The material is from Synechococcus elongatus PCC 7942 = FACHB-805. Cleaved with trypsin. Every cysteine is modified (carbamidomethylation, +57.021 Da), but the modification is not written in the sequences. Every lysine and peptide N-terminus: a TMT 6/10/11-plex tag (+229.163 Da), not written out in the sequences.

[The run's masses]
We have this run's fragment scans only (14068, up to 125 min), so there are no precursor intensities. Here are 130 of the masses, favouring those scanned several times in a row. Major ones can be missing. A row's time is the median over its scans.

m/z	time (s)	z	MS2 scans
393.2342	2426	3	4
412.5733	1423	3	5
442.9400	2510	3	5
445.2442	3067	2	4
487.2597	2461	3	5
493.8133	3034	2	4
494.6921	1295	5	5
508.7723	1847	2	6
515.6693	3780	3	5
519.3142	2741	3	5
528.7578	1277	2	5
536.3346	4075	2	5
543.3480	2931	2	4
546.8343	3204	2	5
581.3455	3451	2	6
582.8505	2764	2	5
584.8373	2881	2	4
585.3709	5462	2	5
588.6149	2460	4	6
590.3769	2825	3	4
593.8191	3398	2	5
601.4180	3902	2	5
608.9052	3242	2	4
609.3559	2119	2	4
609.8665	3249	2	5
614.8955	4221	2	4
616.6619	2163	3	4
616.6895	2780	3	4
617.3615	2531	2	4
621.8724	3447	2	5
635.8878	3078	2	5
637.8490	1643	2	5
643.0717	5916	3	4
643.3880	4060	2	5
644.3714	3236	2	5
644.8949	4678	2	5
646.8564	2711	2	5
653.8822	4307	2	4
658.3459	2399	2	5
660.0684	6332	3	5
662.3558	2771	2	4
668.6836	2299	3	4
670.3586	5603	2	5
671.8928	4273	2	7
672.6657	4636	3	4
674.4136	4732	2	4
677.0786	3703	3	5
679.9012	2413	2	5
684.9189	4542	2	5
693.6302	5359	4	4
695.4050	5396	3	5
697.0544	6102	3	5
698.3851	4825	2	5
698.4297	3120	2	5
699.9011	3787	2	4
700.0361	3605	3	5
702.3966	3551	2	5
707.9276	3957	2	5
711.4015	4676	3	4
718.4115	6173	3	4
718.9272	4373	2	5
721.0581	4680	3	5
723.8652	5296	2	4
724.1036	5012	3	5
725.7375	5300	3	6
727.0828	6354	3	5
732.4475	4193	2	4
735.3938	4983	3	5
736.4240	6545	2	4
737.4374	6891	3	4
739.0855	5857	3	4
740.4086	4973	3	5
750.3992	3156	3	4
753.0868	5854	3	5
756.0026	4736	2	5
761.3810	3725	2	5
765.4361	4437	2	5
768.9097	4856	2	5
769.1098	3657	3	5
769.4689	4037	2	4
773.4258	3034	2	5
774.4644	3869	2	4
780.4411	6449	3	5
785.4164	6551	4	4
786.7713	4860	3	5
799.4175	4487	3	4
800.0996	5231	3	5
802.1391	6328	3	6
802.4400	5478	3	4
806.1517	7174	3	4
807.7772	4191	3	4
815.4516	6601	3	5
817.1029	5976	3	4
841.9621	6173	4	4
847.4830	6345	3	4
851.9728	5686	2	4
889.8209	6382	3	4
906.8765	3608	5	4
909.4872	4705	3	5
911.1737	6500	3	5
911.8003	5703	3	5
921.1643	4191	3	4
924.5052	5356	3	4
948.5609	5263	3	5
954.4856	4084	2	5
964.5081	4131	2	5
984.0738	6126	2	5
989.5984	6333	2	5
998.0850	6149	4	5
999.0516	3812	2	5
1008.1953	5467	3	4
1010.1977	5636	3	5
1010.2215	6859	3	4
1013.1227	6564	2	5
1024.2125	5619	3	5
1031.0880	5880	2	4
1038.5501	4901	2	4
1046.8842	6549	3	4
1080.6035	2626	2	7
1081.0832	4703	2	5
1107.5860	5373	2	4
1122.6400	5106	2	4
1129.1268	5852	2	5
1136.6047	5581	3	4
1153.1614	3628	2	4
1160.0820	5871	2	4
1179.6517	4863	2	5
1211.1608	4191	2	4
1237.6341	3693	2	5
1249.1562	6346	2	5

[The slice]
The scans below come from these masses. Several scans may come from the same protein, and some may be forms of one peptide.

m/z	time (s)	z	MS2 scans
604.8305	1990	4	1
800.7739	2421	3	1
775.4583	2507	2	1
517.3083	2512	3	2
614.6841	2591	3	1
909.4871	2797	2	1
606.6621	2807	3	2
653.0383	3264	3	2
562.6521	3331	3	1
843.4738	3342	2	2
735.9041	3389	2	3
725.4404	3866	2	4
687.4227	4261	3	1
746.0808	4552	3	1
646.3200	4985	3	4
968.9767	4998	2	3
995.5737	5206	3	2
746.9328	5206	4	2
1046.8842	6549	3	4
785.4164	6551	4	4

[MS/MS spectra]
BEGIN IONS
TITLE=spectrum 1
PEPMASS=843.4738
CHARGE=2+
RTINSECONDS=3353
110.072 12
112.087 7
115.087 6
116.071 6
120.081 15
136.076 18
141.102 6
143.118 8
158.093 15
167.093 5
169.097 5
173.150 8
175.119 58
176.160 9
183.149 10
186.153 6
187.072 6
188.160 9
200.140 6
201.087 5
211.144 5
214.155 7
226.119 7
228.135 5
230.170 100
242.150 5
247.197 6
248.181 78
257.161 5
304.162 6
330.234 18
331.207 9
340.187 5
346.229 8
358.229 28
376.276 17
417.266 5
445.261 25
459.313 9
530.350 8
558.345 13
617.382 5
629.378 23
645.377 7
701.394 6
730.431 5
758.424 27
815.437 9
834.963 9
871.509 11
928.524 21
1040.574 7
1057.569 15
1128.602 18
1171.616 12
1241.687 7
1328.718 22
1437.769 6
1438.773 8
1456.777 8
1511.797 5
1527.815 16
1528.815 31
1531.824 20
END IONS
Labelled peaks:
175.119	y1 +R
815.437	y7
1128.602	y10 +AEL
1241.687	y11 +I
1328.718	y12 +S
358.229	b1 +Q
445.261	b2 +S
558.345	b3 +I
629.378	b4 +A
758.424	b5 +E
871.509	b6 +L
928.524	b7 +G
1057.569	b8 +E
1171.616	b9 +N
158.093	y1-NH3
257.161	y2-NH3
330.234	a1
417.266	a2
530.350	a3
730.431	a5
834.963	p-NH3 2+
112.087	immonium R-NH3
230.170	cleaved tag
Candidates, best first: {"QSIAELGENIQVR": "very high, 99%"}
From: Elongation factor Ts (tsf, Q31K58)

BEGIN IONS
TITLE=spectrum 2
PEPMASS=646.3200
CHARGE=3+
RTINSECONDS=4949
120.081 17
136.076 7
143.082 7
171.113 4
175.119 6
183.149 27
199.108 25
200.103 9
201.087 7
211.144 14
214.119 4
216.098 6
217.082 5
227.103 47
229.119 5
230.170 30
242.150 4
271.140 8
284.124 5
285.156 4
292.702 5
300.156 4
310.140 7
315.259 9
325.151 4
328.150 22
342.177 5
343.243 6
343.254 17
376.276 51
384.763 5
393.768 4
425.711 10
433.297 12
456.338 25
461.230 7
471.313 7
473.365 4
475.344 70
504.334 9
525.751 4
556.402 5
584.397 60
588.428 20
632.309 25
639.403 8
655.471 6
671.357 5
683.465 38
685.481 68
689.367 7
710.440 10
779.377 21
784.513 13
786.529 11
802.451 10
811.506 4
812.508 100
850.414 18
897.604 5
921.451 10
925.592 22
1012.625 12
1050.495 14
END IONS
Labelled peaks:
632.309	b4
779.377	b5 +F
850.414	b6 +A
921.451	b7 +A
1050.495	b8 +E
216.098	y2-H2O
217.082	y2-NH3
120.081	immonium F
230.170	cleaved tag
Candidates, best first: {"AESDFAAEVAAQAAAAQS": "high, 90%"}
From: Elongation factor Ts (tsf, Q31K58)
Probably co-isolated: ILQVEIPETPIVK, 3+, precursor 646.41. Ions: y1 376.276, b2 456.338, y2 475.344, b3 584.397, y3 588.428, b4 683.465, y4 685.481, y5 786.529, b5 812.508, b6 925.592, y7 1012.625

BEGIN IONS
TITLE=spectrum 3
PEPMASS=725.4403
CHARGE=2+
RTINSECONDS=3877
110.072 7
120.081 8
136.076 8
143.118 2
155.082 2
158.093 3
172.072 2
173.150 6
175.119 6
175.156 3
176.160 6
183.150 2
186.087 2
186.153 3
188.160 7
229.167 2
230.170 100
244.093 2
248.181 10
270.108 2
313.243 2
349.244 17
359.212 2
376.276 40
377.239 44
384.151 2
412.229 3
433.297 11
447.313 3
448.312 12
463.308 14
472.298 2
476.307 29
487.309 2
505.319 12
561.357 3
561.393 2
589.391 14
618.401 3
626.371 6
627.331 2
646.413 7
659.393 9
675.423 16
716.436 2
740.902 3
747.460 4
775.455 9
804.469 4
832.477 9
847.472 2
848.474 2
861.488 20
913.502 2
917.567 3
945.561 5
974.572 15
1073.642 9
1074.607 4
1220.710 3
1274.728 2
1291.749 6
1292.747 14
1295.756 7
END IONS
Labelled peaks:
376.276	y1 +K
505.319	y2 +E
618.401	y3 +I
675.423	y4 +G
804.469	y5 +E
861.488	y6 +G
974.572	y7 +L
1073.642	y8 +V
377.239	b1 +F
476.307	b2 +V
589.391	b3 +L
646.413	b4 +G
775.455	b5 +E
832.477	b6 +G
945.561	b7 +I
1074.607	b8 +E
487.309	y2-H2O
349.244	a1
448.312	a2
561.393	a3
747.460	a5
917.567	a7
716.436	p-H2O 2+
244.093	int. GEG
120.081	immonium F
230.170	cleaved tag
Candidates, best first: {"FVLGEGIEK": "very high, 99%"}
From: Elongation factor Ts (tsf, Q31K58)

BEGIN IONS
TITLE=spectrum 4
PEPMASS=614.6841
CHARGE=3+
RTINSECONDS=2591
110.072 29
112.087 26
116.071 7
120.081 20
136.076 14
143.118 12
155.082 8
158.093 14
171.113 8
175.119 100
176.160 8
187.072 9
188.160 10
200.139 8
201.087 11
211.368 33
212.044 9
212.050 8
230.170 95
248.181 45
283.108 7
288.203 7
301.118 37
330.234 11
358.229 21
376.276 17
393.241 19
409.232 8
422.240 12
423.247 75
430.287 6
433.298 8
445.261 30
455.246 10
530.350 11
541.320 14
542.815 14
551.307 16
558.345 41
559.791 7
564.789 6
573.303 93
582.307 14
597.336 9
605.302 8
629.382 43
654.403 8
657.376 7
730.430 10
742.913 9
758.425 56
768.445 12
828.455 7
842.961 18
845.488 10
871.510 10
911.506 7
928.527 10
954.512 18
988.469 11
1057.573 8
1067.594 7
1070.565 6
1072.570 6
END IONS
Compared with scan 1, the neutral mass is about 156.10 Da heavier. Shared peaks include that scan's b2, b3, b4, b5, b6, b7, b8 and y1.
Labelled peaks:
175.119	y1 +R
430.287	y3 +VR
393.241	y6 2+ +NIQ
542.815	y9 2+ +LGE
742.913	y13 2+
358.229	b1 +Q
445.261	b2 +S
558.345	b3 +I
629.382	b4 +A
758.425	b5 +E
871.510	b6 +L
928.527	b7 +G
1057.573	b8 +E
158.093	y1-NH3
654.403	y5-NH3
768.445	y6-NH3
954.512	y8-NH3
1067.594	y9-NH3
541.320	b3-NH3
911.506	b7-NH3
330.234	a1
530.350	a3
730.430	a5
112.087	immonium R-NH3
230.170	cleaved tag
Candidates, best first: {"QSIAELGENIQVRR": "very high, 99%"}
From: Elongation factor Ts (tsf, Q31K58)

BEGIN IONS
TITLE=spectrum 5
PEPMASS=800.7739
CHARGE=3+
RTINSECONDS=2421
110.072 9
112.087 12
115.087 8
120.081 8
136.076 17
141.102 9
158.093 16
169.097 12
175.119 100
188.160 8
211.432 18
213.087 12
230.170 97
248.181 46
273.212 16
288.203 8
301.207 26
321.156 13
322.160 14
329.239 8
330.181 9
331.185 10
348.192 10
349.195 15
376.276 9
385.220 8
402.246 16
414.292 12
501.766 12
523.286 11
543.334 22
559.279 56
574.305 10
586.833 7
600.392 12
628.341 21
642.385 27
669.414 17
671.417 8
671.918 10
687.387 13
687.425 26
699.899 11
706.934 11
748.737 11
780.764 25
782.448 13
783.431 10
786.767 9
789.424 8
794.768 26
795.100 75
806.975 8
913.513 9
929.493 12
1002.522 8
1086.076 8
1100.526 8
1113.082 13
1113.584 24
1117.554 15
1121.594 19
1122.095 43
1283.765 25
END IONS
Labelled peaks:
175.119	y1 +R
288.203	y2 +I
402.246	y3 +N
628.341	y5 +PE
1283.765	y9
642.385	y9 2+
699.899	y10 2+ +D
929.493	y14 2+
301.207	b1 +A
414.292	b2 +I
543.334	b3 +E
1002.522	b7
501.766	b7 2+
1117.554	b8 +D
559.279	b8 2+
158.093	y1-NH3
385.220	y3-NH3
1100.526	b8-NH3
273.212	a1
794.768	p-H2O 3+
795.100	p-NH3 3+
112.087	immonium R-NH3
230.170	cleaved tag
Candidates, best first: {"AIEMGRDDLANKPENIR": "very high, 99%"}
From: Elongation factor Ts (tsf, Q31K58)

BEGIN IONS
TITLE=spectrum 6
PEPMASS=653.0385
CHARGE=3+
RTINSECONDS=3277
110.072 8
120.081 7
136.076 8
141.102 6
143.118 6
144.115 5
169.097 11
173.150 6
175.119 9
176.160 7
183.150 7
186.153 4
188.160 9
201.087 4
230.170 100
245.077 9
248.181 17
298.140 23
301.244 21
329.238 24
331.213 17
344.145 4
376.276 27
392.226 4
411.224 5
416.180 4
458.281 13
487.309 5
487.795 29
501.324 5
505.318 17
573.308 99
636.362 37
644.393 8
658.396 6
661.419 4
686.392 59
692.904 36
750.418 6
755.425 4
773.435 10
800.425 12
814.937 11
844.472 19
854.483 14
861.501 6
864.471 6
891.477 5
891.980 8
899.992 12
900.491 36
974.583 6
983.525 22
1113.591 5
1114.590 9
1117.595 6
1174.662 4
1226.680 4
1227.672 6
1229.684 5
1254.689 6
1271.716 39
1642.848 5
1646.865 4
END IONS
Labelled peaks:
376.276	y1 +K
505.318	y2 +E
661.419	y3 +R
331.213	y3 2+
861.501	y5 +AE
974.583	y6 +I
487.795	y6 2+
1174.662	y8 +AE
1271.716	y9 +P
636.362	y9 2+
692.904	y10 2+ +I
750.418	y11 2+ +D
814.937	y12 2+ +E
329.238	b1 +V
458.281	b2 +E
573.308	b3 +D
686.392	b4 +I
854.483	b6 +PA
983.525	b7 +E
487.309	y2-H2O
644.393	y3-NH3
773.435	y4-NH3
844.472	y5-NH3
1254.689	y9-NH3
301.244	a1
658.396	a4
141.102	int. PA-CO
169.097	int. PA
201.087	int. AE
245.077	int. ED
298.140	int. PAE
411.224	int. IPAE
230.170	cleaved tag
Candidates, best first: {"VEDIPAEIAEREK": "very high, 99%"}
From: Elongation factor Ts (tsf, Q31K58)

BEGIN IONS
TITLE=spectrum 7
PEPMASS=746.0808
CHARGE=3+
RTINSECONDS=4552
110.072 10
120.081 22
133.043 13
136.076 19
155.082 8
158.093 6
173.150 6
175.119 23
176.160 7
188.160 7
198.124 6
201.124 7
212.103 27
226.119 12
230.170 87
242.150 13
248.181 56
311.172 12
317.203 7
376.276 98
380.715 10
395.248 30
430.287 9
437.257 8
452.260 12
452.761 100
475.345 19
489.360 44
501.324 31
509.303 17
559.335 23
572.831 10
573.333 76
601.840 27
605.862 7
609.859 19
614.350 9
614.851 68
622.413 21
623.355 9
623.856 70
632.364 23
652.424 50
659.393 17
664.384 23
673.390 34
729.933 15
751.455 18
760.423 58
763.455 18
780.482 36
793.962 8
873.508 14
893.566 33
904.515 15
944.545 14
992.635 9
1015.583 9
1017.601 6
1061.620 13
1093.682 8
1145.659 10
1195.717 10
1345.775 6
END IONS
Labelled peaks:
376.276	y1 +K
475.345	y2 +V
622.413	y3 +F
751.455	y4 +E
1061.620	y7 +PNV
317.203	b1 +S
430.287	b2 +I
501.324	b3 +A
632.364	b4 +M
760.423	b5 +Q
873.508	b6 +I
944.545	b7 +A
1015.583	b8 +A
614.350	b4-H2O
311.172	int. PNV
120.081	immonium F
133.043	immonium C(cam)
230.170	cleaved tag
Candidates, best first: {"SIAMQIAACPNVEFVK": "very high, 99%"}
From: Elongation factor Ts (tsf, Q31K58)
Probably co-isolated: SKDDLQTVIQYLK, 3+, precursor 746.78. Ions: y2 489.360, y3 652.424, y4 780.482, y5 893.566, b4 904.515, y6 992.635, b5 1017.601, y7 1093.682, b6 1145.659, b8 1345.775

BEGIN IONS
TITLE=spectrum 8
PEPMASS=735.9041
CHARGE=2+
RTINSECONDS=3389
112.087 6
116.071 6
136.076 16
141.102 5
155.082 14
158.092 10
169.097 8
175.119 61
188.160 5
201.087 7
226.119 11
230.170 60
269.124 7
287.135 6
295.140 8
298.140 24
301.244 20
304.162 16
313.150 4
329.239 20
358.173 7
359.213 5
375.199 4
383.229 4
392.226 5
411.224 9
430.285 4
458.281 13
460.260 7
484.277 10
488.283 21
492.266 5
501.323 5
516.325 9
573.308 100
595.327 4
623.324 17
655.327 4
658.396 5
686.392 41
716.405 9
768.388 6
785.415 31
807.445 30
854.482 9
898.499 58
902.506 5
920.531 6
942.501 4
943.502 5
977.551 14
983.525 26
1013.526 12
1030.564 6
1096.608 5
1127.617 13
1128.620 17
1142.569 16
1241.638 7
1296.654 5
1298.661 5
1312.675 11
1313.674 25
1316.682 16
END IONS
Against scan 6, this peptide measures about 486.30 Da lighter. Recurring here: scan 6's b1, b2, b3, b4, b6 and b7. Shifted by that mass: scan 6's y3 to 175.119 (y1 here), y5 to 375.199 (y3 here), y6 to 488.283 (y4 here), y9 to 785.415 (y7 here).
Labelled peaks:
175.119	y1 +R
304.162	y2 +E
375.199	y3 +A
488.283	y4 +I
785.415	y7 +PAE
898.499	y8 +I
1013.526	y9 +D
1142.569	y10 +E
329.239	b1 +V
458.281	b2 +E
573.308	b3 +D
686.392	b4 +I
854.482	b6 +PA
983.525	b7 +E
1096.608	b8 +I
158.092	y1-NH3
287.135	y2-NH3
358.173	y3-NH3
768.388	y7-NH3
301.244	a1
430.285	a2
658.396	a4
141.102	int. PA-CO
169.097	int. PA
201.087	int. AE
298.140	int. PAE
411.224	int. IPAE
112.087	immonium R-NH3
230.170	cleaved tag
Candidates, best first: {"VEDIPAEIAER": "very high, 99%"}
From: Elongation factor Ts (tsf, Q31K58)

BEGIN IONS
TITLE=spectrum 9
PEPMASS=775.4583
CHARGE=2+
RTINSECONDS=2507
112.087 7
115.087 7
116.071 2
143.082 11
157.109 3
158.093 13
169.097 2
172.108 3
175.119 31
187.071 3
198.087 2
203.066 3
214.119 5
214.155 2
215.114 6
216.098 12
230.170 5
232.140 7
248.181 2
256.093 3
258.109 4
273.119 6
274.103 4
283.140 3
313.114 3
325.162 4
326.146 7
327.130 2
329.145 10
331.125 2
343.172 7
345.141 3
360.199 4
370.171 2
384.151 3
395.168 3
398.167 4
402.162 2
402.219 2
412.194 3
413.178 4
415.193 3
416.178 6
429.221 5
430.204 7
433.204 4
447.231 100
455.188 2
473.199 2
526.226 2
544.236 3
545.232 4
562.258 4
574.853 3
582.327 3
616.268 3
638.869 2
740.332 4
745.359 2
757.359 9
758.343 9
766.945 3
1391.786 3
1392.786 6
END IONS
Labelled peaks:
175.119	y1 +R
574.853	y7 2+
402.219	b2 +GD
582.327	b6 2+
638.869	b7 2+ +L
157.109	y1-H2O
158.093	y1-NH3
766.945	p-NH3 2+
112.087	immonium R-NH3
230.170	cleaved tag
Candidates, best first: {"GDKFQELVR": "high, 90%"}
From: Elongation factor Ts (tsf, Q31K58)

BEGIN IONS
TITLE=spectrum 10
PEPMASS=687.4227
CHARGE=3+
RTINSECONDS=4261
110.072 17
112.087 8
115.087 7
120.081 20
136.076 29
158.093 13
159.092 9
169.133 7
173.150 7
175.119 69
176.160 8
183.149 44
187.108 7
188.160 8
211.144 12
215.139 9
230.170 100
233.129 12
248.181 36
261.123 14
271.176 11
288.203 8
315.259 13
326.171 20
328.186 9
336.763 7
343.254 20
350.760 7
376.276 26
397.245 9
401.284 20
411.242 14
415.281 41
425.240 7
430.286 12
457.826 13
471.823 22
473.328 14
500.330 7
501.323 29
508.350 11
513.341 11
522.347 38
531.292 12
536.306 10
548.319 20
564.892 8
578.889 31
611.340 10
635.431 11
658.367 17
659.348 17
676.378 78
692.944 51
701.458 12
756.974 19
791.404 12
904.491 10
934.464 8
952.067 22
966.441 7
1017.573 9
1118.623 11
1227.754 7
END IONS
Labelled peaks:
175.119	y1 +R
288.203	y2 +I
548.319	y4 +PY
676.378	y5 +Q
791.404	y6 +D
904.491	y7 +L
1017.573	y8 +L
1118.623	y9 +T
411.242	y10 3+ +L
343.254	b1 +L
350.760	b2 2+ +K
415.281	b3 2+ +E
471.823	b4 2+ +L
522.347	b5 2+ +T
578.889	b6 2+ +L
635.431	b7 2+ +L
692.944	b8 2+ +D
756.974	b9 2+ +Q
158.093	y1-NH3
271.176	y2-NH3
531.292	y4-NH3
659.348	y5-NH3
513.341	b5-H2O 2+
315.259	a1
215.139	int. LT
233.129	int. PY-CO
261.123	int. PY
112.087	immonium R-NH3
136.076	immonium Y
230.170	cleaved tag
Candidates, best first: {"LKELTLLDQPYIR": "very high, 99%"}
From: Elongation factor Ts (tsf, Q31K58)

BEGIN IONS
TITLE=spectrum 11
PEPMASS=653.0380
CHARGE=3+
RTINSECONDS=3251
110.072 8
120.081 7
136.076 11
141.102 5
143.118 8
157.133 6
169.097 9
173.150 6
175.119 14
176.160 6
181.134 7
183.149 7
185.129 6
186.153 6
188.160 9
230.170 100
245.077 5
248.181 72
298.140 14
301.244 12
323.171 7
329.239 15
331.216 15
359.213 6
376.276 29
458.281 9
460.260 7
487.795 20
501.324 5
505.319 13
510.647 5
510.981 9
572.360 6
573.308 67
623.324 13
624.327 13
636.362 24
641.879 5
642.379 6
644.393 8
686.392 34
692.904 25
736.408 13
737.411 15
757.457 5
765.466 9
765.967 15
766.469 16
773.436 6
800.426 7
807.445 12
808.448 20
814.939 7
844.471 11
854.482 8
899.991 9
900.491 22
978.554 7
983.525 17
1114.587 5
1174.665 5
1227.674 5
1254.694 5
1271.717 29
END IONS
Same precursor as scan 6 and at about the same time. Shared peaks include that scan's y2, y3 2+, y6 2+, y8, y9, y9 2+, y10 2+ and y12 2+.
Labelled peaks:
376.276	y1 +K
505.319	y2 +E
331.216	y3 2+ +R
487.795	y6 2+ +IAE
1174.665	y8 +AE
1271.717	y9 +P
636.362	y9 2+
692.904	y10 2+ +I
814.939	y12 2+ +ED
329.239	b1 +V
458.281	b2 +E
573.308	b3 +D
686.392	b4 +I
854.482	b6 +PA
983.525	b7 +E
644.393	y3-NH3
773.436	y4-NH3
844.471	y5-NH3
1254.694	y9-NH3
301.244	a1
298.140	int. PAE
230.170	cleaved tag
Candidates, best first: {"VEDIPAEIAEREK": "very high, 99%"}
From: Elongation factor Ts (tsf, Q31K58)

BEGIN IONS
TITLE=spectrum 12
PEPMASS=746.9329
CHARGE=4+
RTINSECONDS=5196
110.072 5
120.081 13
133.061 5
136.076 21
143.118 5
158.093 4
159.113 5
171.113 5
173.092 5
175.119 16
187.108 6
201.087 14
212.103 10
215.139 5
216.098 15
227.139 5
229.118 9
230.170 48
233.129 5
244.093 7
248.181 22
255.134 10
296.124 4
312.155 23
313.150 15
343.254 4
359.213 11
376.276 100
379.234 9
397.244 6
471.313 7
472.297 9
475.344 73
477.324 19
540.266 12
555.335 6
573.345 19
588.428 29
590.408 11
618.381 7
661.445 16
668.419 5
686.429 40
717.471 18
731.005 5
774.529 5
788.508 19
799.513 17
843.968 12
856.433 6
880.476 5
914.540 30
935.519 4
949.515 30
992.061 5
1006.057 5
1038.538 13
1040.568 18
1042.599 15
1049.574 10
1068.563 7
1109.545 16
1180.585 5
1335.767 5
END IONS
Labelled peaks:
376.276	y1 +K
475.344	y2 +V
588.428	y3 +L
717.471	y4 +E
788.508	y5 +A
359.213	b1 +E
472.297	b2 +L
573.345	b3 +T
686.429	b4 +L
799.513	b5 +L
914.540	b6 +D
1042.599	b7 +Q
843.968	b12 2+
949.515	b14 2+ +PN
1006.057	b15 2+ +I
1049.574	b16 2+ +S
555.335	b3-H2O
668.419	b4-H2O
1040.568	b16-H2O 2+
143.118	int. VA-CO
159.113	int. SV-CO
171.113	int. VA
173.092	int. AE-CO
187.108	int. SV
201.087	int. AE
212.103	int. PN
215.139	int. LT
216.098	int. DQ-CO
229.118	int. LD
244.093	int. DQ
136.076	immonium Y
230.170	cleaved tag
Candidates, best first: {"ELTLLDQPYIRDPNISVAELVK": "very high, 99%"}
From: Elongation factor Ts (tsf, Q31K58)

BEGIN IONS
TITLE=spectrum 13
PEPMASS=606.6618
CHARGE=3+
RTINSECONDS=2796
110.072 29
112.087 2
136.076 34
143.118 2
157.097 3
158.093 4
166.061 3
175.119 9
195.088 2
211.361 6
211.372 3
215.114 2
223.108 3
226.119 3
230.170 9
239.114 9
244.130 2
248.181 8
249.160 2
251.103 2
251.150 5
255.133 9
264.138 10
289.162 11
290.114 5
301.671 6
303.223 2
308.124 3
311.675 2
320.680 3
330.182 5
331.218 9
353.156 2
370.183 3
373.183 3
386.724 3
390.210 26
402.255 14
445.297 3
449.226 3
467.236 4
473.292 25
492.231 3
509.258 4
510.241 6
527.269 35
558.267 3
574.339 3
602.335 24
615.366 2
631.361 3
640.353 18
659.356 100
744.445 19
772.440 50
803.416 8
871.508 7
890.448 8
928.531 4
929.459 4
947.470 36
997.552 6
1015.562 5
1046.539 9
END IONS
Labelled peaks:
175.119	y1 +R
289.162	y3 +GG
390.210	y4 +T
527.269	y5 +H
264.138	y5 2+
640.353	y6 +I
320.680	y6 2+
803.416	y7 +Y
890.448	y8 +S
947.470	y9 +G
1046.539	y10 +V
331.218	b1 +T
402.255	b2 +A
473.292	b3 +A
602.335	b4 +E
659.356	b5 +G
772.440	b6 +L
871.508	b7 +V
928.531	b8 +G
1015.562	b9 +S
158.093	y1-NH3
215.114	y2-NH3
373.183	y4-NH3
509.258	y5-H2O
510.241	y5-NH3
255.133	y5-H2O 2+
311.675	y6-H2O 2+
929.459	y9-H2O
997.552	b9-H2O
303.223	a1
445.297	a3
574.339	a4
631.361	a5
744.445	a6
157.097	int. VG
223.108	int. SY-CO
226.119	int. VGS-H2O
239.114	int. HT
244.130	int. VGS
251.103	int. SY
251.150	int. IH
290.114	int. GSY-H2O
308.124	int. GSY
353.156	int. HTGG
110.072	immonium H
112.087	immonium R-NH3
136.076	immonium Y
230.170	cleaved tag
Candidates, best first: {"TAAEGLVGSYIHTGGR": "very high, 99%"}
From: Elongation factor Ts (tsf, Q31K58)

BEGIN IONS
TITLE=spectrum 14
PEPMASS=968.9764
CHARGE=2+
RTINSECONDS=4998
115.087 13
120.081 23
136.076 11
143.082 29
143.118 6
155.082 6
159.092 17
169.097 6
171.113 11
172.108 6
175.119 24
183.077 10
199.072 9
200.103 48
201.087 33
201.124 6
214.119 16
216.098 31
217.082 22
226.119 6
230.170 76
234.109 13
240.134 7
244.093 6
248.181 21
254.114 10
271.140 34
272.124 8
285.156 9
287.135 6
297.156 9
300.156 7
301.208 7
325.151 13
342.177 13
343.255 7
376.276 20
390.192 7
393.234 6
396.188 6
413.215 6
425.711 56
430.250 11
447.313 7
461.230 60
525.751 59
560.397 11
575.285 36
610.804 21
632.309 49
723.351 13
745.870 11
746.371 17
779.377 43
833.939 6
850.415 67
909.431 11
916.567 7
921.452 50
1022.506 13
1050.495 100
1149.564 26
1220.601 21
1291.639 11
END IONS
The same neutral mass as scan 2, at another charge. The peaks in common include that scan's b4, b5, b6, b7 and b8.
Labelled peaks:
234.109	y2 +QS
301.208	b1 +A
430.250	b2 +E
632.309	b4 +SD
779.377	b5 +F
850.415	b6 +A
921.452	b7 +A
1050.495	b8 +E
1149.564	b9 +V
1220.601	b10 +A
1291.639	b11 +A
216.098	y2-H2O
217.082	y2-NH3
287.135	y3-H2O
1022.506	a8
214.119	int. AAA
254.114	int. AAE-H2O
271.140	int. AAQ
272.124	int. AAE
285.156	int. AAAA
300.156	int. AEV
342.177	int. AAQA
120.081	immonium F
230.170	cleaved tag
Candidates, best first: {"AESDFAAEVAAQAAAAQS": "very high, 99%"}
From: Elongation factor Ts (tsf, Q31K58)
Probably co-isolated: YNSEWLAGLDLAK, 2+, precursor 969.54. Ions: y1 376.276, y2 447.313, y3 560.397, b4 723.351, b5 909.431, y7 916.567

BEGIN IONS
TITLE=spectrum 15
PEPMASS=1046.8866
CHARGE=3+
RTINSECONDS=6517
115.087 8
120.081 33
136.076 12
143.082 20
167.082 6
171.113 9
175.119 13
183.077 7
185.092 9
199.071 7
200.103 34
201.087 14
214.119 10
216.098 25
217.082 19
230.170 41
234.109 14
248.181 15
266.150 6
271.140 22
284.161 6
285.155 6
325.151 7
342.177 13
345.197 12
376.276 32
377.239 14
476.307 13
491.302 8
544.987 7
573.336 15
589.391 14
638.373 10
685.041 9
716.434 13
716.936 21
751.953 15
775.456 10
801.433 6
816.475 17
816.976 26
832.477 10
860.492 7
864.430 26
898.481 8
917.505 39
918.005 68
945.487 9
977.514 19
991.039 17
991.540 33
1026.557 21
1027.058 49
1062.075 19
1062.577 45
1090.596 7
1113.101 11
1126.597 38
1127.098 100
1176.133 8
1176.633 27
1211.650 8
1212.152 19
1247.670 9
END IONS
Compared with scan 3, the neutral mass is about 1688.77 Da heavier. The peaks in common include that scan's b1, b2, b3, b5 and b6.
Labelled peaks:
234.109	y2 +QS
377.239	b1 +F
476.307	b2 +V
589.391	b3 +L
775.456	b5 +GE
832.477	b6 +G
716.434	b9 2+ +IEK
751.953	b10 2+ +A
816.475	b11 2+ +E
917.505	b13 2+ +SD
991.039	b14 2+ +F
1026.557	b15 2+ +A
1062.075	b16 2+ +A
1126.597	b17 2+ +E
1176.133	b18 2+ +V
1211.650	b19 2+ +A
216.098	y2-H2O
217.082	y2-NH3
214.119	int. AAA
271.140	int. AAQ
285.155	int. AAAA
342.177	int. AAQA
120.081	immonium F
230.170	cleaved tag
716.936	b9 2+ isotope
816.976	b11 2+ isotope
918.005	b13 2+ isotope
991.540	b14 2+ isotope
1027.058	b15 2+ isotope
1062.577	b16 2+ isotope
1127.098	b17 2+ isotope
1212.152	b19 2+ isotope
Candidates, best first: {"FVLGEGIEKAESDFAAEVAAQAAAAQS": "very high, 99%"}
From: Elongation factor Ts (tsf, Q31K58)

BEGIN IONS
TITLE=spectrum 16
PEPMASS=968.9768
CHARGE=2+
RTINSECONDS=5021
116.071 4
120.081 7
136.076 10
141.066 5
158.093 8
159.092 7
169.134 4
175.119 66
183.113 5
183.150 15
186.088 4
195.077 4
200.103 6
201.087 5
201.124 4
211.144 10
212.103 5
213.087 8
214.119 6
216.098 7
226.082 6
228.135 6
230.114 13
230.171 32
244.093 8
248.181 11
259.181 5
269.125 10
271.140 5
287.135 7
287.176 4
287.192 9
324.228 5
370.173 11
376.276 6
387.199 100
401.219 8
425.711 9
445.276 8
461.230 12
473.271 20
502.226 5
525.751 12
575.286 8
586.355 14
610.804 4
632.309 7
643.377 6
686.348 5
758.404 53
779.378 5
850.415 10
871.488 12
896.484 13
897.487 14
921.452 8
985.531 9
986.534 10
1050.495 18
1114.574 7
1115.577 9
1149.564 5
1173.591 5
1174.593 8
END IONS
The same precursor as scan 14 and at about the same time. The peaks in common include scan 14's b4, b5, b6, b7, b8 and b9.
Labelled peaks:
632.309	b4
779.378	b5 +F
850.415	b6 +A
921.452	b7 +A
1050.495	b8 +E
1149.564	b9 +V
216.098	y2-H2O
287.135	y3-H2O
120.081	immonium F
230.171	cleaved tag
Candidates, best first: {"AESDFAAEVAAQAAAAQS": "high, 90%"}
From: Elongation factor Ts (tsf, Q31K58)
Probably co-isolated: GWIGDINETQGTQVNYPILADPDR, 3+, precursor 967.82. Ions: y1 175.119, y3 387.199, b2 473.271, y4 502.226, b3 586.355, b4 643.377, y6 686.348, b5 758.404, b6 871.488, y8 896.484, b7 985.531, b8 1114.574, y10 1173.591

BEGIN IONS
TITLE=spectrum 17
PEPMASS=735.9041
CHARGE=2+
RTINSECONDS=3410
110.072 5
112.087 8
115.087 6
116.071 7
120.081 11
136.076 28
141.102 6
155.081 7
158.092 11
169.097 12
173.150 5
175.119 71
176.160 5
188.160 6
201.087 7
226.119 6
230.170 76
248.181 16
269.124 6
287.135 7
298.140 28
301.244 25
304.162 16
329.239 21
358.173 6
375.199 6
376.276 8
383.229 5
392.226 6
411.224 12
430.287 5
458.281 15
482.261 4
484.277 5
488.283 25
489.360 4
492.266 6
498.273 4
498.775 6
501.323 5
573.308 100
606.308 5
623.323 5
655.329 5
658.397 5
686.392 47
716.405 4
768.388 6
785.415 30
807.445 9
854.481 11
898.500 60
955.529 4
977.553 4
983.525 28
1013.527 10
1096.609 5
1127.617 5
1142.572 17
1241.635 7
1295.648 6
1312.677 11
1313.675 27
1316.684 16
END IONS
The same precursor as scan 8 and at about the same time. The peaks in common include scan 8's y1, y2, y3, y4, y7, y8, y9 and y10.
Labelled peaks:
175.119	y1 +R
304.162	y2 +E
375.199	y3 +A
488.283	y4 +I
785.415	y7 +PAE
898.500	y8 +I
1013.527	y9 +D
1142.572	y10 +E
329.239	b1 +V
458.281	b2 +E
573.308	b3 +D
686.392	b4 +I
854.481	b6 +PA
983.525	b7 +E
1096.609	b8 +I
158.092	y1-NH3
287.135	y2-NH3
358.173	y3-NH3
768.388	y7-NH3
301.244	a1
430.287	a2
658.397	a4
955.529	a7
141.102	int. PA-CO
169.097	int. PA
201.087	int. AE
298.140	int. PAE
411.224	int. IPAE
482.261	int. PAEIA
112.087	immonium R-NH3
230.170	cleaved tag
Candidates, best first: {"VEDIPAEIAER": "very high, 99%"}
From: Elongation factor Ts (tsf, Q31K58)

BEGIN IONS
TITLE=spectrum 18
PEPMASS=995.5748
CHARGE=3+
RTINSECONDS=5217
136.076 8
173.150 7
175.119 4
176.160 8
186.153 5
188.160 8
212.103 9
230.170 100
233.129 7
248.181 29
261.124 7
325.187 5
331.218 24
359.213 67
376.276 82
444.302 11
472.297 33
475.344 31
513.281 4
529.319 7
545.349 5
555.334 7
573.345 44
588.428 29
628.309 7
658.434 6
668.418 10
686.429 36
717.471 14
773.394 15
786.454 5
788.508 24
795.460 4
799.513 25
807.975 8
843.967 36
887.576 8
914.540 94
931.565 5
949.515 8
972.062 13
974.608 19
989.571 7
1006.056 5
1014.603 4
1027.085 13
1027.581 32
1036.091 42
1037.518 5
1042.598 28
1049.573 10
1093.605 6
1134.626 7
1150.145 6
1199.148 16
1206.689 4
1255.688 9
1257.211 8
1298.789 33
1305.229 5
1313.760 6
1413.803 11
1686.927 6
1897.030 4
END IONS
Same neutral mass as scan 12, at another charge and at about the same time. Shared peaks include scan 12's b14 2+, b15 2+, b16 2+, y1, y2, y3, y4 and y5.
Labelled peaks:
376.276	y1 +K
475.344	y2 +V
588.428	y3 +L
717.471	y4 +E
788.508	y5 +A
887.576	y6 +V
974.608	y7 +S
1298.789	y10 +PNI
1413.803	y11 +D
972.062	y15 2+
1036.091	y16 2+ +Q
1093.605	y17 2+ +D
1150.145	y18 2+ +L
1206.689	y19 2+ +L
1257.211	y20 2+ +T
1313.760	y21 2+ +L
359.213	b1 +E
472.297	b2 +L
573.345	b3 +T
686.429	b4 +L
799.513	b5 +L
914.540	b6 +D
1042.598	b7 +Q
786.454	b11 2+
1686.927	b12 +D
843.967	b12 2+
949.515	b14 2+ +PN
1006.056	b15 2+ +I
1049.573	b16 2+ +S
1134.626	b18 2+ +VA
1199.148	b19 2+ +E
1255.688	b20 2+ +L
1305.229	b21 2+ +V
1027.085	y16-H2O 2+
1027.581	y16-NH3 2+
555.334	b3-H2O
668.418	b4-H2O
331.218	a1
444.302	a2
545.349	a3
658.434	a4
1014.603	a7
989.571	p-H2O 3+
212.103	int. PN
233.129	int. PY-CO
261.124	int. PY
325.187	int. PNI
136.076	immonium Y
230.170	cleaved tag
Candidates, best first: {"ELTLLDQPYIRDPNISVAELVK": "very high, 99%"}
From: Elongation factor Ts (tsf, Q31K58)

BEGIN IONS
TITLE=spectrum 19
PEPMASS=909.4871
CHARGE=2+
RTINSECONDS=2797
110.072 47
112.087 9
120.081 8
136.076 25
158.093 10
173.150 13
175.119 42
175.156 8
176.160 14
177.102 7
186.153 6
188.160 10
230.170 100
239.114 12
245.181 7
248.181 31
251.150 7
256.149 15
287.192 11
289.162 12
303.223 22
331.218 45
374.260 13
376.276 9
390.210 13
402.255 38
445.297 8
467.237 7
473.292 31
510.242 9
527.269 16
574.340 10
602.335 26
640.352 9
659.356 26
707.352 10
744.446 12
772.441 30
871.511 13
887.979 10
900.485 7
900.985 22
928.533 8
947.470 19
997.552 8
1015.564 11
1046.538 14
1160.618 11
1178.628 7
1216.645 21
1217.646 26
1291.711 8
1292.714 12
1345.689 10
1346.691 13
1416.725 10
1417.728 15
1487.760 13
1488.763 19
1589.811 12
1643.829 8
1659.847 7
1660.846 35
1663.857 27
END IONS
The same neutral mass as scan 13, in a different charge state and at about the same time. The peaks in common include that scan's b9, y1, y3, y4, y5, y6, y9 and y10.
Labelled peaks:
175.119	y1 +R
289.162	y3 +GG
390.210	y4 +T
527.269	y5 +H
640.352	y6 +I
947.470	y9 +GSY
1046.538	y10 +V
1216.645	y12 +GL
1345.689	y13 +E
1416.725	y14 +A
1487.760	y15 +A
331.218	b1 +T
402.255	b2 +A
473.292	b3 +A
602.335	b4 +E
659.356	b5 +G
772.441	b6 +L
871.511	b7 +V
928.533	b8 +G
1015.564	b9 +S
1178.628	b10 +Y
1291.711	b11 +I
158.093	y1-NH3
510.242	y5-NH3
997.552	b9-H2O
1160.618	b10-H2O
303.223	a1
374.260	a2
445.297	a3
574.340	a4
744.446	a6
900.485	p-H2O 2+
900.985	p-NH3 2+
239.114	int. HT
251.150	int. IH
110.072	immonium H
112.087	immonium R-NH3
136.076	immonium Y
230.170	cleaved tag
1217.646	y12 isotope
1292.714	b11 isotope
1346.691	y13 isotope
1417.728	y14 isotope
1488.763	y15 isotope
Candidates, best first: {"TAAEGLVGSYIHTGGR": "very high, 99%"}
From: Elongation factor Ts (tsf, Q31K58)

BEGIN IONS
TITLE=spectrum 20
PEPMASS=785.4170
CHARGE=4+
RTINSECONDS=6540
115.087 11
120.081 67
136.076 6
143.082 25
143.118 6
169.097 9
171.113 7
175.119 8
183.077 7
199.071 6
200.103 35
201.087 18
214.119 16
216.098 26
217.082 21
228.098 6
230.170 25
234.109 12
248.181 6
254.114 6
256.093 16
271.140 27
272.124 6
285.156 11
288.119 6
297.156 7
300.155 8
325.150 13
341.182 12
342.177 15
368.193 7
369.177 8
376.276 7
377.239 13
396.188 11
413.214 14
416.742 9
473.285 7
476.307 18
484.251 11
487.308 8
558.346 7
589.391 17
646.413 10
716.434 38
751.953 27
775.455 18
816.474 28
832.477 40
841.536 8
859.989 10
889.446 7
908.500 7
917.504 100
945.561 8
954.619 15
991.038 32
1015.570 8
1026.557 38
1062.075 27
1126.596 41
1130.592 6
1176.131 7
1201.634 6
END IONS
The same neutral mass as scan 15, at another charge and at about the same time. Shared peaks include that scan's b11 2+, b13 2+, b14 2+, b15 2+, b16 2+, b17 2+, b18 2+ and y2.
Labelled peaks:
234.109	y2 +QS
377.239	b1 +F
476.307	b2 +V
589.391	b3 +L
646.413	b4 +G
775.455	b5 +E
832.477	b6 +G
945.561	b7 +I
716.434	b9 2+ +EK
751.953	b10 2+ +A
816.474	b11 2+ +E
859.989	b12 2+ +S
917.504	b13 2+ +D
991.038	b14 2+ +F
1026.557	b15 2+ +A
1062.075	b16 2+ +A
1126.596	b17 2+ +E
1176.131	b18 2+ +V
216.098	y2-H2O
217.082	y2-NH3
288.119	y3-NH3
908.500	b13-H2O 2+
115.087	int. AA-CO
143.082	int. AA
143.118	int. LG-CO
171.113	int. LG
183.077	int. AE-H2O
200.103	int. AQ
201.087	int. AE
214.119	int. AAA
254.114	int. AAE-H2O
271.140	int. AAQ
272.124	int. AAE
285.156	int. AAAA
300.155	int. LGE
342.177	int. AAQA
487.308	int. EK
558.346	int. EKA
120.081	immonium F
230.170	cleaved tag
Candidates, best first: {"FVLGEGIEKAESDFAAEVAAQAAAAQS": "very high, 99%"}
From: Elongation factor Ts (tsf, Q31K58)

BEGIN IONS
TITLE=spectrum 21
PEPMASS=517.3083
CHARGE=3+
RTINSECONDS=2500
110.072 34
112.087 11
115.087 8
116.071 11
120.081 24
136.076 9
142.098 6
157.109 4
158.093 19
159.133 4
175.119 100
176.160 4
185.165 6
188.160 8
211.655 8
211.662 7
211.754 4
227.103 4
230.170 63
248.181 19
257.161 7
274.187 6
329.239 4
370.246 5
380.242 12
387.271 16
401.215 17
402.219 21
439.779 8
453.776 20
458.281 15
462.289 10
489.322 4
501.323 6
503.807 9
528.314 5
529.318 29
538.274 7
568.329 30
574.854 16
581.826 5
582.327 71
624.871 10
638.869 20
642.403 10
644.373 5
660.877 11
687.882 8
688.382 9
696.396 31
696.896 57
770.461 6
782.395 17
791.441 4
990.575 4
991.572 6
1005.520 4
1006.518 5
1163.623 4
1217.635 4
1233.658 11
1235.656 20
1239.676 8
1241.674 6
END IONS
The same neutral mass as scan 9, in a different charge state and at about the same time. Recurring here: that scan's b2, b6 2+, b7 2+, y1 and y7 2+.
Labelled peaks:
175.119	y1 +R
274.187	y2 +V
387.271	y3 +L
644.373	y5 +QE
791.441	y6 +F
574.854	y7 2+ +K
402.219	b2 +GD
380.242	b3 2+ +K
453.776	b4 2+ +F
582.327	b6 2+ +QE
638.869	b7 2+ +L
157.109	y1-H2O
158.093	y1-NH3
257.161	y2-NH3
370.246	y3-NH3
112.087	immonium R-NH3
120.081	immonium F
230.170	cleaved tag
Candidates, best first: {"GDKFQELVR": "very high, 99%"}
From: Elongation factor Ts (tsf, Q31K58)
Probably co-isolated: VEALQPFHPER, 3+, precursor 517.95. Ions: y3 401.215, b2 458.281, b3 529.318, y4 538.274, b4 642.403, b5 770.461, y6 782.395

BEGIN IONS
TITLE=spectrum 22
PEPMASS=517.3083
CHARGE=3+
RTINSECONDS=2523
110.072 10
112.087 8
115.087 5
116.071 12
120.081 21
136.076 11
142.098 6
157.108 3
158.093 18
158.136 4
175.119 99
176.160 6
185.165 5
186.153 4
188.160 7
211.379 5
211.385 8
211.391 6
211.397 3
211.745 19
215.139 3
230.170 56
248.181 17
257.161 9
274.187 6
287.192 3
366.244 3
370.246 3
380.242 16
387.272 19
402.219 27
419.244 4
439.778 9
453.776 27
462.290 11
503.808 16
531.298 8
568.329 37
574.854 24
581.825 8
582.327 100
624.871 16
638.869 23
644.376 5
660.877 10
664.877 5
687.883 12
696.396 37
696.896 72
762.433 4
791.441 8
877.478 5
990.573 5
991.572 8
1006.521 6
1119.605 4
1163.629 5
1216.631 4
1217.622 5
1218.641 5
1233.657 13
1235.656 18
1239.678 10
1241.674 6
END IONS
Same precursor as scan 21 and at about the same time. Shared peaks include that scan's b6 2+, b7 2+, y1, y2, y3, y5, y6 and y7 2+.
Labelled peaks:
175.119	y1 +R
274.187	y2 +V
387.272	y3 +L
644.376	y5 +QE
791.441	y6 +F
574.854	y7 2+ +K
287.192	b1 +G
402.219	b2 +D
380.242	b3 2+ +K
453.776	b4 2+ +F
582.327	b6 2+ +QE
638.869	b7 2+ +L
157.108	y1-H2O
158.093	y1-NH3
257.161	y2-NH3
370.246	y3-NH3
762.433	int. KFQE
112.087	immonium R-NH3
120.081	immonium F
230.170	cleaved tag
Candidates, best first: {"GDKFQELVR": "very high, 99%"}
From: Elongation factor Ts (tsf, Q31K58)

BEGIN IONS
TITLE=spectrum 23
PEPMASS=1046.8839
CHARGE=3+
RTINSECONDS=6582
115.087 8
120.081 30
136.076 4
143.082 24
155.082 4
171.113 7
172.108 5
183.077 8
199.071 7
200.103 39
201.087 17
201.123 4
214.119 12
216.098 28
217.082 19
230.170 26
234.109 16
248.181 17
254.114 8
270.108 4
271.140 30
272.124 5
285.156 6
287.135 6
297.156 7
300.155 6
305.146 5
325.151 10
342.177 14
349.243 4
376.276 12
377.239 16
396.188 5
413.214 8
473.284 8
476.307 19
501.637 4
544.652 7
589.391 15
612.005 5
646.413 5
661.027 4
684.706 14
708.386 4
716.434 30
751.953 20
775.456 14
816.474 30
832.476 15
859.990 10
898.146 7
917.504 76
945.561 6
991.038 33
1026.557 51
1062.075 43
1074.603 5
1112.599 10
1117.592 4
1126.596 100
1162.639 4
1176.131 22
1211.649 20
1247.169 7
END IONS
The same precursor as scan 15. Shared peaks include that scan's b13 2+, b14 2+, b15 2+, b16 2+, b17 2+, b18 2+, b19 2+ and y2.
Labelled peaks:
234.109	y2 +QS
305.146	y3 +A
377.239	b1 +F
476.307	b2 +V
589.391	b3 +L
646.413	b4 +G
775.456	b5 +E
832.476	b6 +G
945.561	b7 +I
1074.603	b8 +E
716.434	b9 2+ +K
751.953	b10 2+ +A
816.474	b11 2+ +E
859.990	b12 2+ +S
917.504	b13 2+ +D
991.038	b14 2+ +F
1026.557	b15 2+ +A
1062.075	b16 2+ +A
1126.596	b17 2+ +E
1176.131	b18 2+ +V
1211.649	b19 2+ +A
1247.169	b20 2+ +A
216.098	y2-H2O
217.082	y2-NH3
287.135	y3-H2O
1117.592	b17-H2O 2+
349.243	a1
115.087	int. AA-CO
143.082	int. AA
171.113	int. LG
172.108	int. AQ-CO
183.077	int. AE-H2O
200.103	int. AQ
201.087	int. AE
214.119	int. AAA
254.114	int. AAE-H2O
271.140	int. AAQ
272.124	int. AAE
285.156	int. AAAA
300.155	int. LGE
342.177	int. AAQA
120.081	immonium F
230.170	cleaved tag
Candidates, best first: {"FVLGEGIEKAESDFAAEVAAQAAAAQS": "very high, 99%"}
From: Elongation factor Ts (tsf, Q31K58)

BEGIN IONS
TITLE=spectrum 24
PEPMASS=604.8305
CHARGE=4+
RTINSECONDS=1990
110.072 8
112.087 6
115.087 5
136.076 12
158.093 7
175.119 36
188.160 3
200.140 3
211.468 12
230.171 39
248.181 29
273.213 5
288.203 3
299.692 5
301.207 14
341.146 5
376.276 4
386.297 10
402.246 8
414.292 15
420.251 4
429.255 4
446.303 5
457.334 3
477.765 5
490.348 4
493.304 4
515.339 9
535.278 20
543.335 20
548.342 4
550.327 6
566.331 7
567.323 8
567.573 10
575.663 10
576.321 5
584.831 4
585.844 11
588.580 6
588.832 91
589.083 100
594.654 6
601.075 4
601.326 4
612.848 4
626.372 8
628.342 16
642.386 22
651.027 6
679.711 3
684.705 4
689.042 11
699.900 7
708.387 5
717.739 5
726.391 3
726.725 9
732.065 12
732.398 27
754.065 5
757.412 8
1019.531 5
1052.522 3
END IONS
Compared with scan 5, the neutral mass is about 15.99 Da heavier. Recurring here: scan 5's b2, b3, y1, y2, y3, y5, y9 2+ and y10 2+.
Labelled peaks:
175.119	y1 +R
288.203	y2 +I
402.246	y3 +N
628.342	y5 +PE
493.304	y6 2+ +K
550.327	y7 2+ +N
585.844	y8 2+ +A
642.386	y9 2+ +L
699.900	y10 2+ +D
757.412	y11 2+ +D
576.321	y13 3+ +GR
301.207	b1 +A
414.292	b2 +I
543.335	b3 +E
158.093	y1-NH3
626.372	b4-CH4SO
273.213	a1
386.297	a2
515.339	a3
588.832	p-CH4SO 4+
341.146	int. PEN
112.087	immonium R-NH3
230.171	cleaved tag
589.083	p-CH4SO 4+ isotope
Candidates, best first: {"AIEM[+15.9949]GRDDLANKPENIR": "very high, 99%"}
From: Elongation factor Ts (tsf, Q31K58)

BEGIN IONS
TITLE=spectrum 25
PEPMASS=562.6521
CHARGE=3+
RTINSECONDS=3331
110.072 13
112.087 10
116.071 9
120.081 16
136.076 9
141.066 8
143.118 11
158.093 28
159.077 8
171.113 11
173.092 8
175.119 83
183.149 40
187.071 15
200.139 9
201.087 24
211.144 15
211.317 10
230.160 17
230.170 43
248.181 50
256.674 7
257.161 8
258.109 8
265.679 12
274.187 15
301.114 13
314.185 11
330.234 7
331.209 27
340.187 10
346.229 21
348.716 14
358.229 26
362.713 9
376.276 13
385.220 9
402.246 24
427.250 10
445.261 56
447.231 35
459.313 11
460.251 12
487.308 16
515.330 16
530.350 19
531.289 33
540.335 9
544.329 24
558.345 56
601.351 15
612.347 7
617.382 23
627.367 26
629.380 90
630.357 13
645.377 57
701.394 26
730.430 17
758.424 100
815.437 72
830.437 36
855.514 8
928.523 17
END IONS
The same neutral mass as scan 1, in a different charge state and at about the same time. Shared peaks include scan 1's b1, b2, b3, b4, b5, b7, y1 and y7.
Labelled peaks:
175.119	y1 +R
274.187	y2 +V
402.246	y3 +Q
515.330	y4 +I
815.437	y7 +GEN
358.229	b1 +Q
445.261	b2 +S
558.345	b3 +I
629.380	b4 +A
758.424	b5 +E
928.523	b7 +LG
158.093	y1-NH3
257.161	y2-NH3
385.220	y3-NH3
427.250	b2-H2O
540.335	b3-H2O
330.234	a1
530.350	a3
730.430	a5
143.118	int. LG-CO
159.077	int. GE-CO
171.113	int. LG
173.092	int. AE-CO
187.071	int. GE
201.087	int. AE
301.114	int. GEN
112.087	immonium R-NH3
230.170	cleaved tag
Candidates, best first: {"QSIAELGENIQVR": "very high, 99%"}
From: Elongation factor Ts (tsf, Q31K58)

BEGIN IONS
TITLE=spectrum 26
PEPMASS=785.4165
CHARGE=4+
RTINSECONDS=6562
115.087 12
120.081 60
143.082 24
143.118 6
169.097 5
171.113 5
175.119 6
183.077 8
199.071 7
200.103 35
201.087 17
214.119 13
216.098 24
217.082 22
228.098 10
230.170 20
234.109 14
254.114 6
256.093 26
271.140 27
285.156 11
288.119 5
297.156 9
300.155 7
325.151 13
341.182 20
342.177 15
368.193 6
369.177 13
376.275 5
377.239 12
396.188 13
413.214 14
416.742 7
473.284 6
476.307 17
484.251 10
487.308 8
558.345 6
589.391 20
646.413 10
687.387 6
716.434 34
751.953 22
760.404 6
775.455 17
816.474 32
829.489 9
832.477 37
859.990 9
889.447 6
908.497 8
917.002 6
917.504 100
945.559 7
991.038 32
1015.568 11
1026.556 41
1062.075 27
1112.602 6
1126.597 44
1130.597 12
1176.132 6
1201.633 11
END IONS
The same neutral mass as scan 15, in a different charge state. Shared peaks include scan 15's b11 2+, b13 2+, b14 2+, b15 2+, b16 2+, b17 2+, b18 2+ and y2.
Labelled peaks:
234.109	y2 +QS
377.239	b1 +F
476.307	b2 +V
589.391	b3 +L
646.413	b4 +G
775.455	b5 +E
832.477	b6 +G
945.559	b7 +I
716.434	b9 2+ +EK
751.953	b10 2+ +A
816.474	b11 2+ +E
859.990	b12 2+ +S
917.504	b13 2+ +D
991.038	b14 2+ +F
1026.556	b15 2+ +A
1062.075	b16 2+ +A
1126.597	b17 2+ +E
1176.132	b18 2+ +V
216.098	y2-H2O
217.082	y2-NH3
288.119	y3-NH3
908.497	b13-H2O 2+
115.087	int. AA-CO
143.082	int. AA
143.118	int. LG-CO
171.113	int. LG
183.077	int. AE-H2O
200.103	int. AQ
201.087	int. AE
214.119	int. AAA
271.140	int. AAQ
285.156	int. AAAA
300.155	int. LGE
342.177	int. AAQA
487.308	int. EK
558.345	int. EKA
687.387	int. EKAE
120.081	immonium F
230.170	cleaved tag
Candidates, best first: {"FVLGEGIEKAESDFAAEVAAQAAAAQS": "very high, 99%"}
From: Elongation factor Ts (tsf, Q31K58)

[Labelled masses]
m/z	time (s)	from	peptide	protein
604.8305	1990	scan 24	AIEM[+15.9949]GRDDLANKPENIR	tsf
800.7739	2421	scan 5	AIEMGRDDLANKPENIR	tsf
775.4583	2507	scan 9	GDKFQELVR	tsf
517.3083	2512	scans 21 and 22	GDKFQELVR	tsf
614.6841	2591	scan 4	QSIAELGENIQVRR	tsf
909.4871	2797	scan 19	TAAEGLVGSYIHTGGR	tsf
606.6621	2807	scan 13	TAAEGLVGSYIHTGGR	tsf
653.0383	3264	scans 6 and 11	VEDIPAEIAEREK	tsf
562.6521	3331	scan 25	QSIAELGENIQVR	tsf
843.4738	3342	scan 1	QSIAELGENIQVR	tsf
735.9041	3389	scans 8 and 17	VEDIPAEIAER	tsf
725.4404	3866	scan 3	FVLGEGIEK	tsf
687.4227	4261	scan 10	LKELTLLDQPYIR	tsf
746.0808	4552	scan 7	SIAMQIAACPNVEFVK	tsf
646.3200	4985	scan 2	AESDFAAEVAAQAAAAQS	tsf
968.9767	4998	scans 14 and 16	AESDFAAEVAAQAAAAQS	tsf
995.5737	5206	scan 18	ELTLLDQPYIRDPNISVAELVK	tsf
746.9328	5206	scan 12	ELTLLDQPYIRDPNISVAELVK	tsf
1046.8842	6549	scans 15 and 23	FVLGEGIEKAESDFAAEVAAQAAAAQS	tsf
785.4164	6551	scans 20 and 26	FVLGEGIEKAESDFAAEVAAQAAAAQS	tsf

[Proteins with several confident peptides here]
- Scans 1, 2, 3, 4, 5, 6, 7, 8, 9, 10, 11, 12, 13, 14, 15, 16, 17, 18, 19, 20, 21, 22, 23, 24, 25 and 26: 13 peptides of Elongation factor Ts (tsf, Q31K58). These scans cover residues 56-71, 88-142, 154-191 and 195-221 of its 221 residues.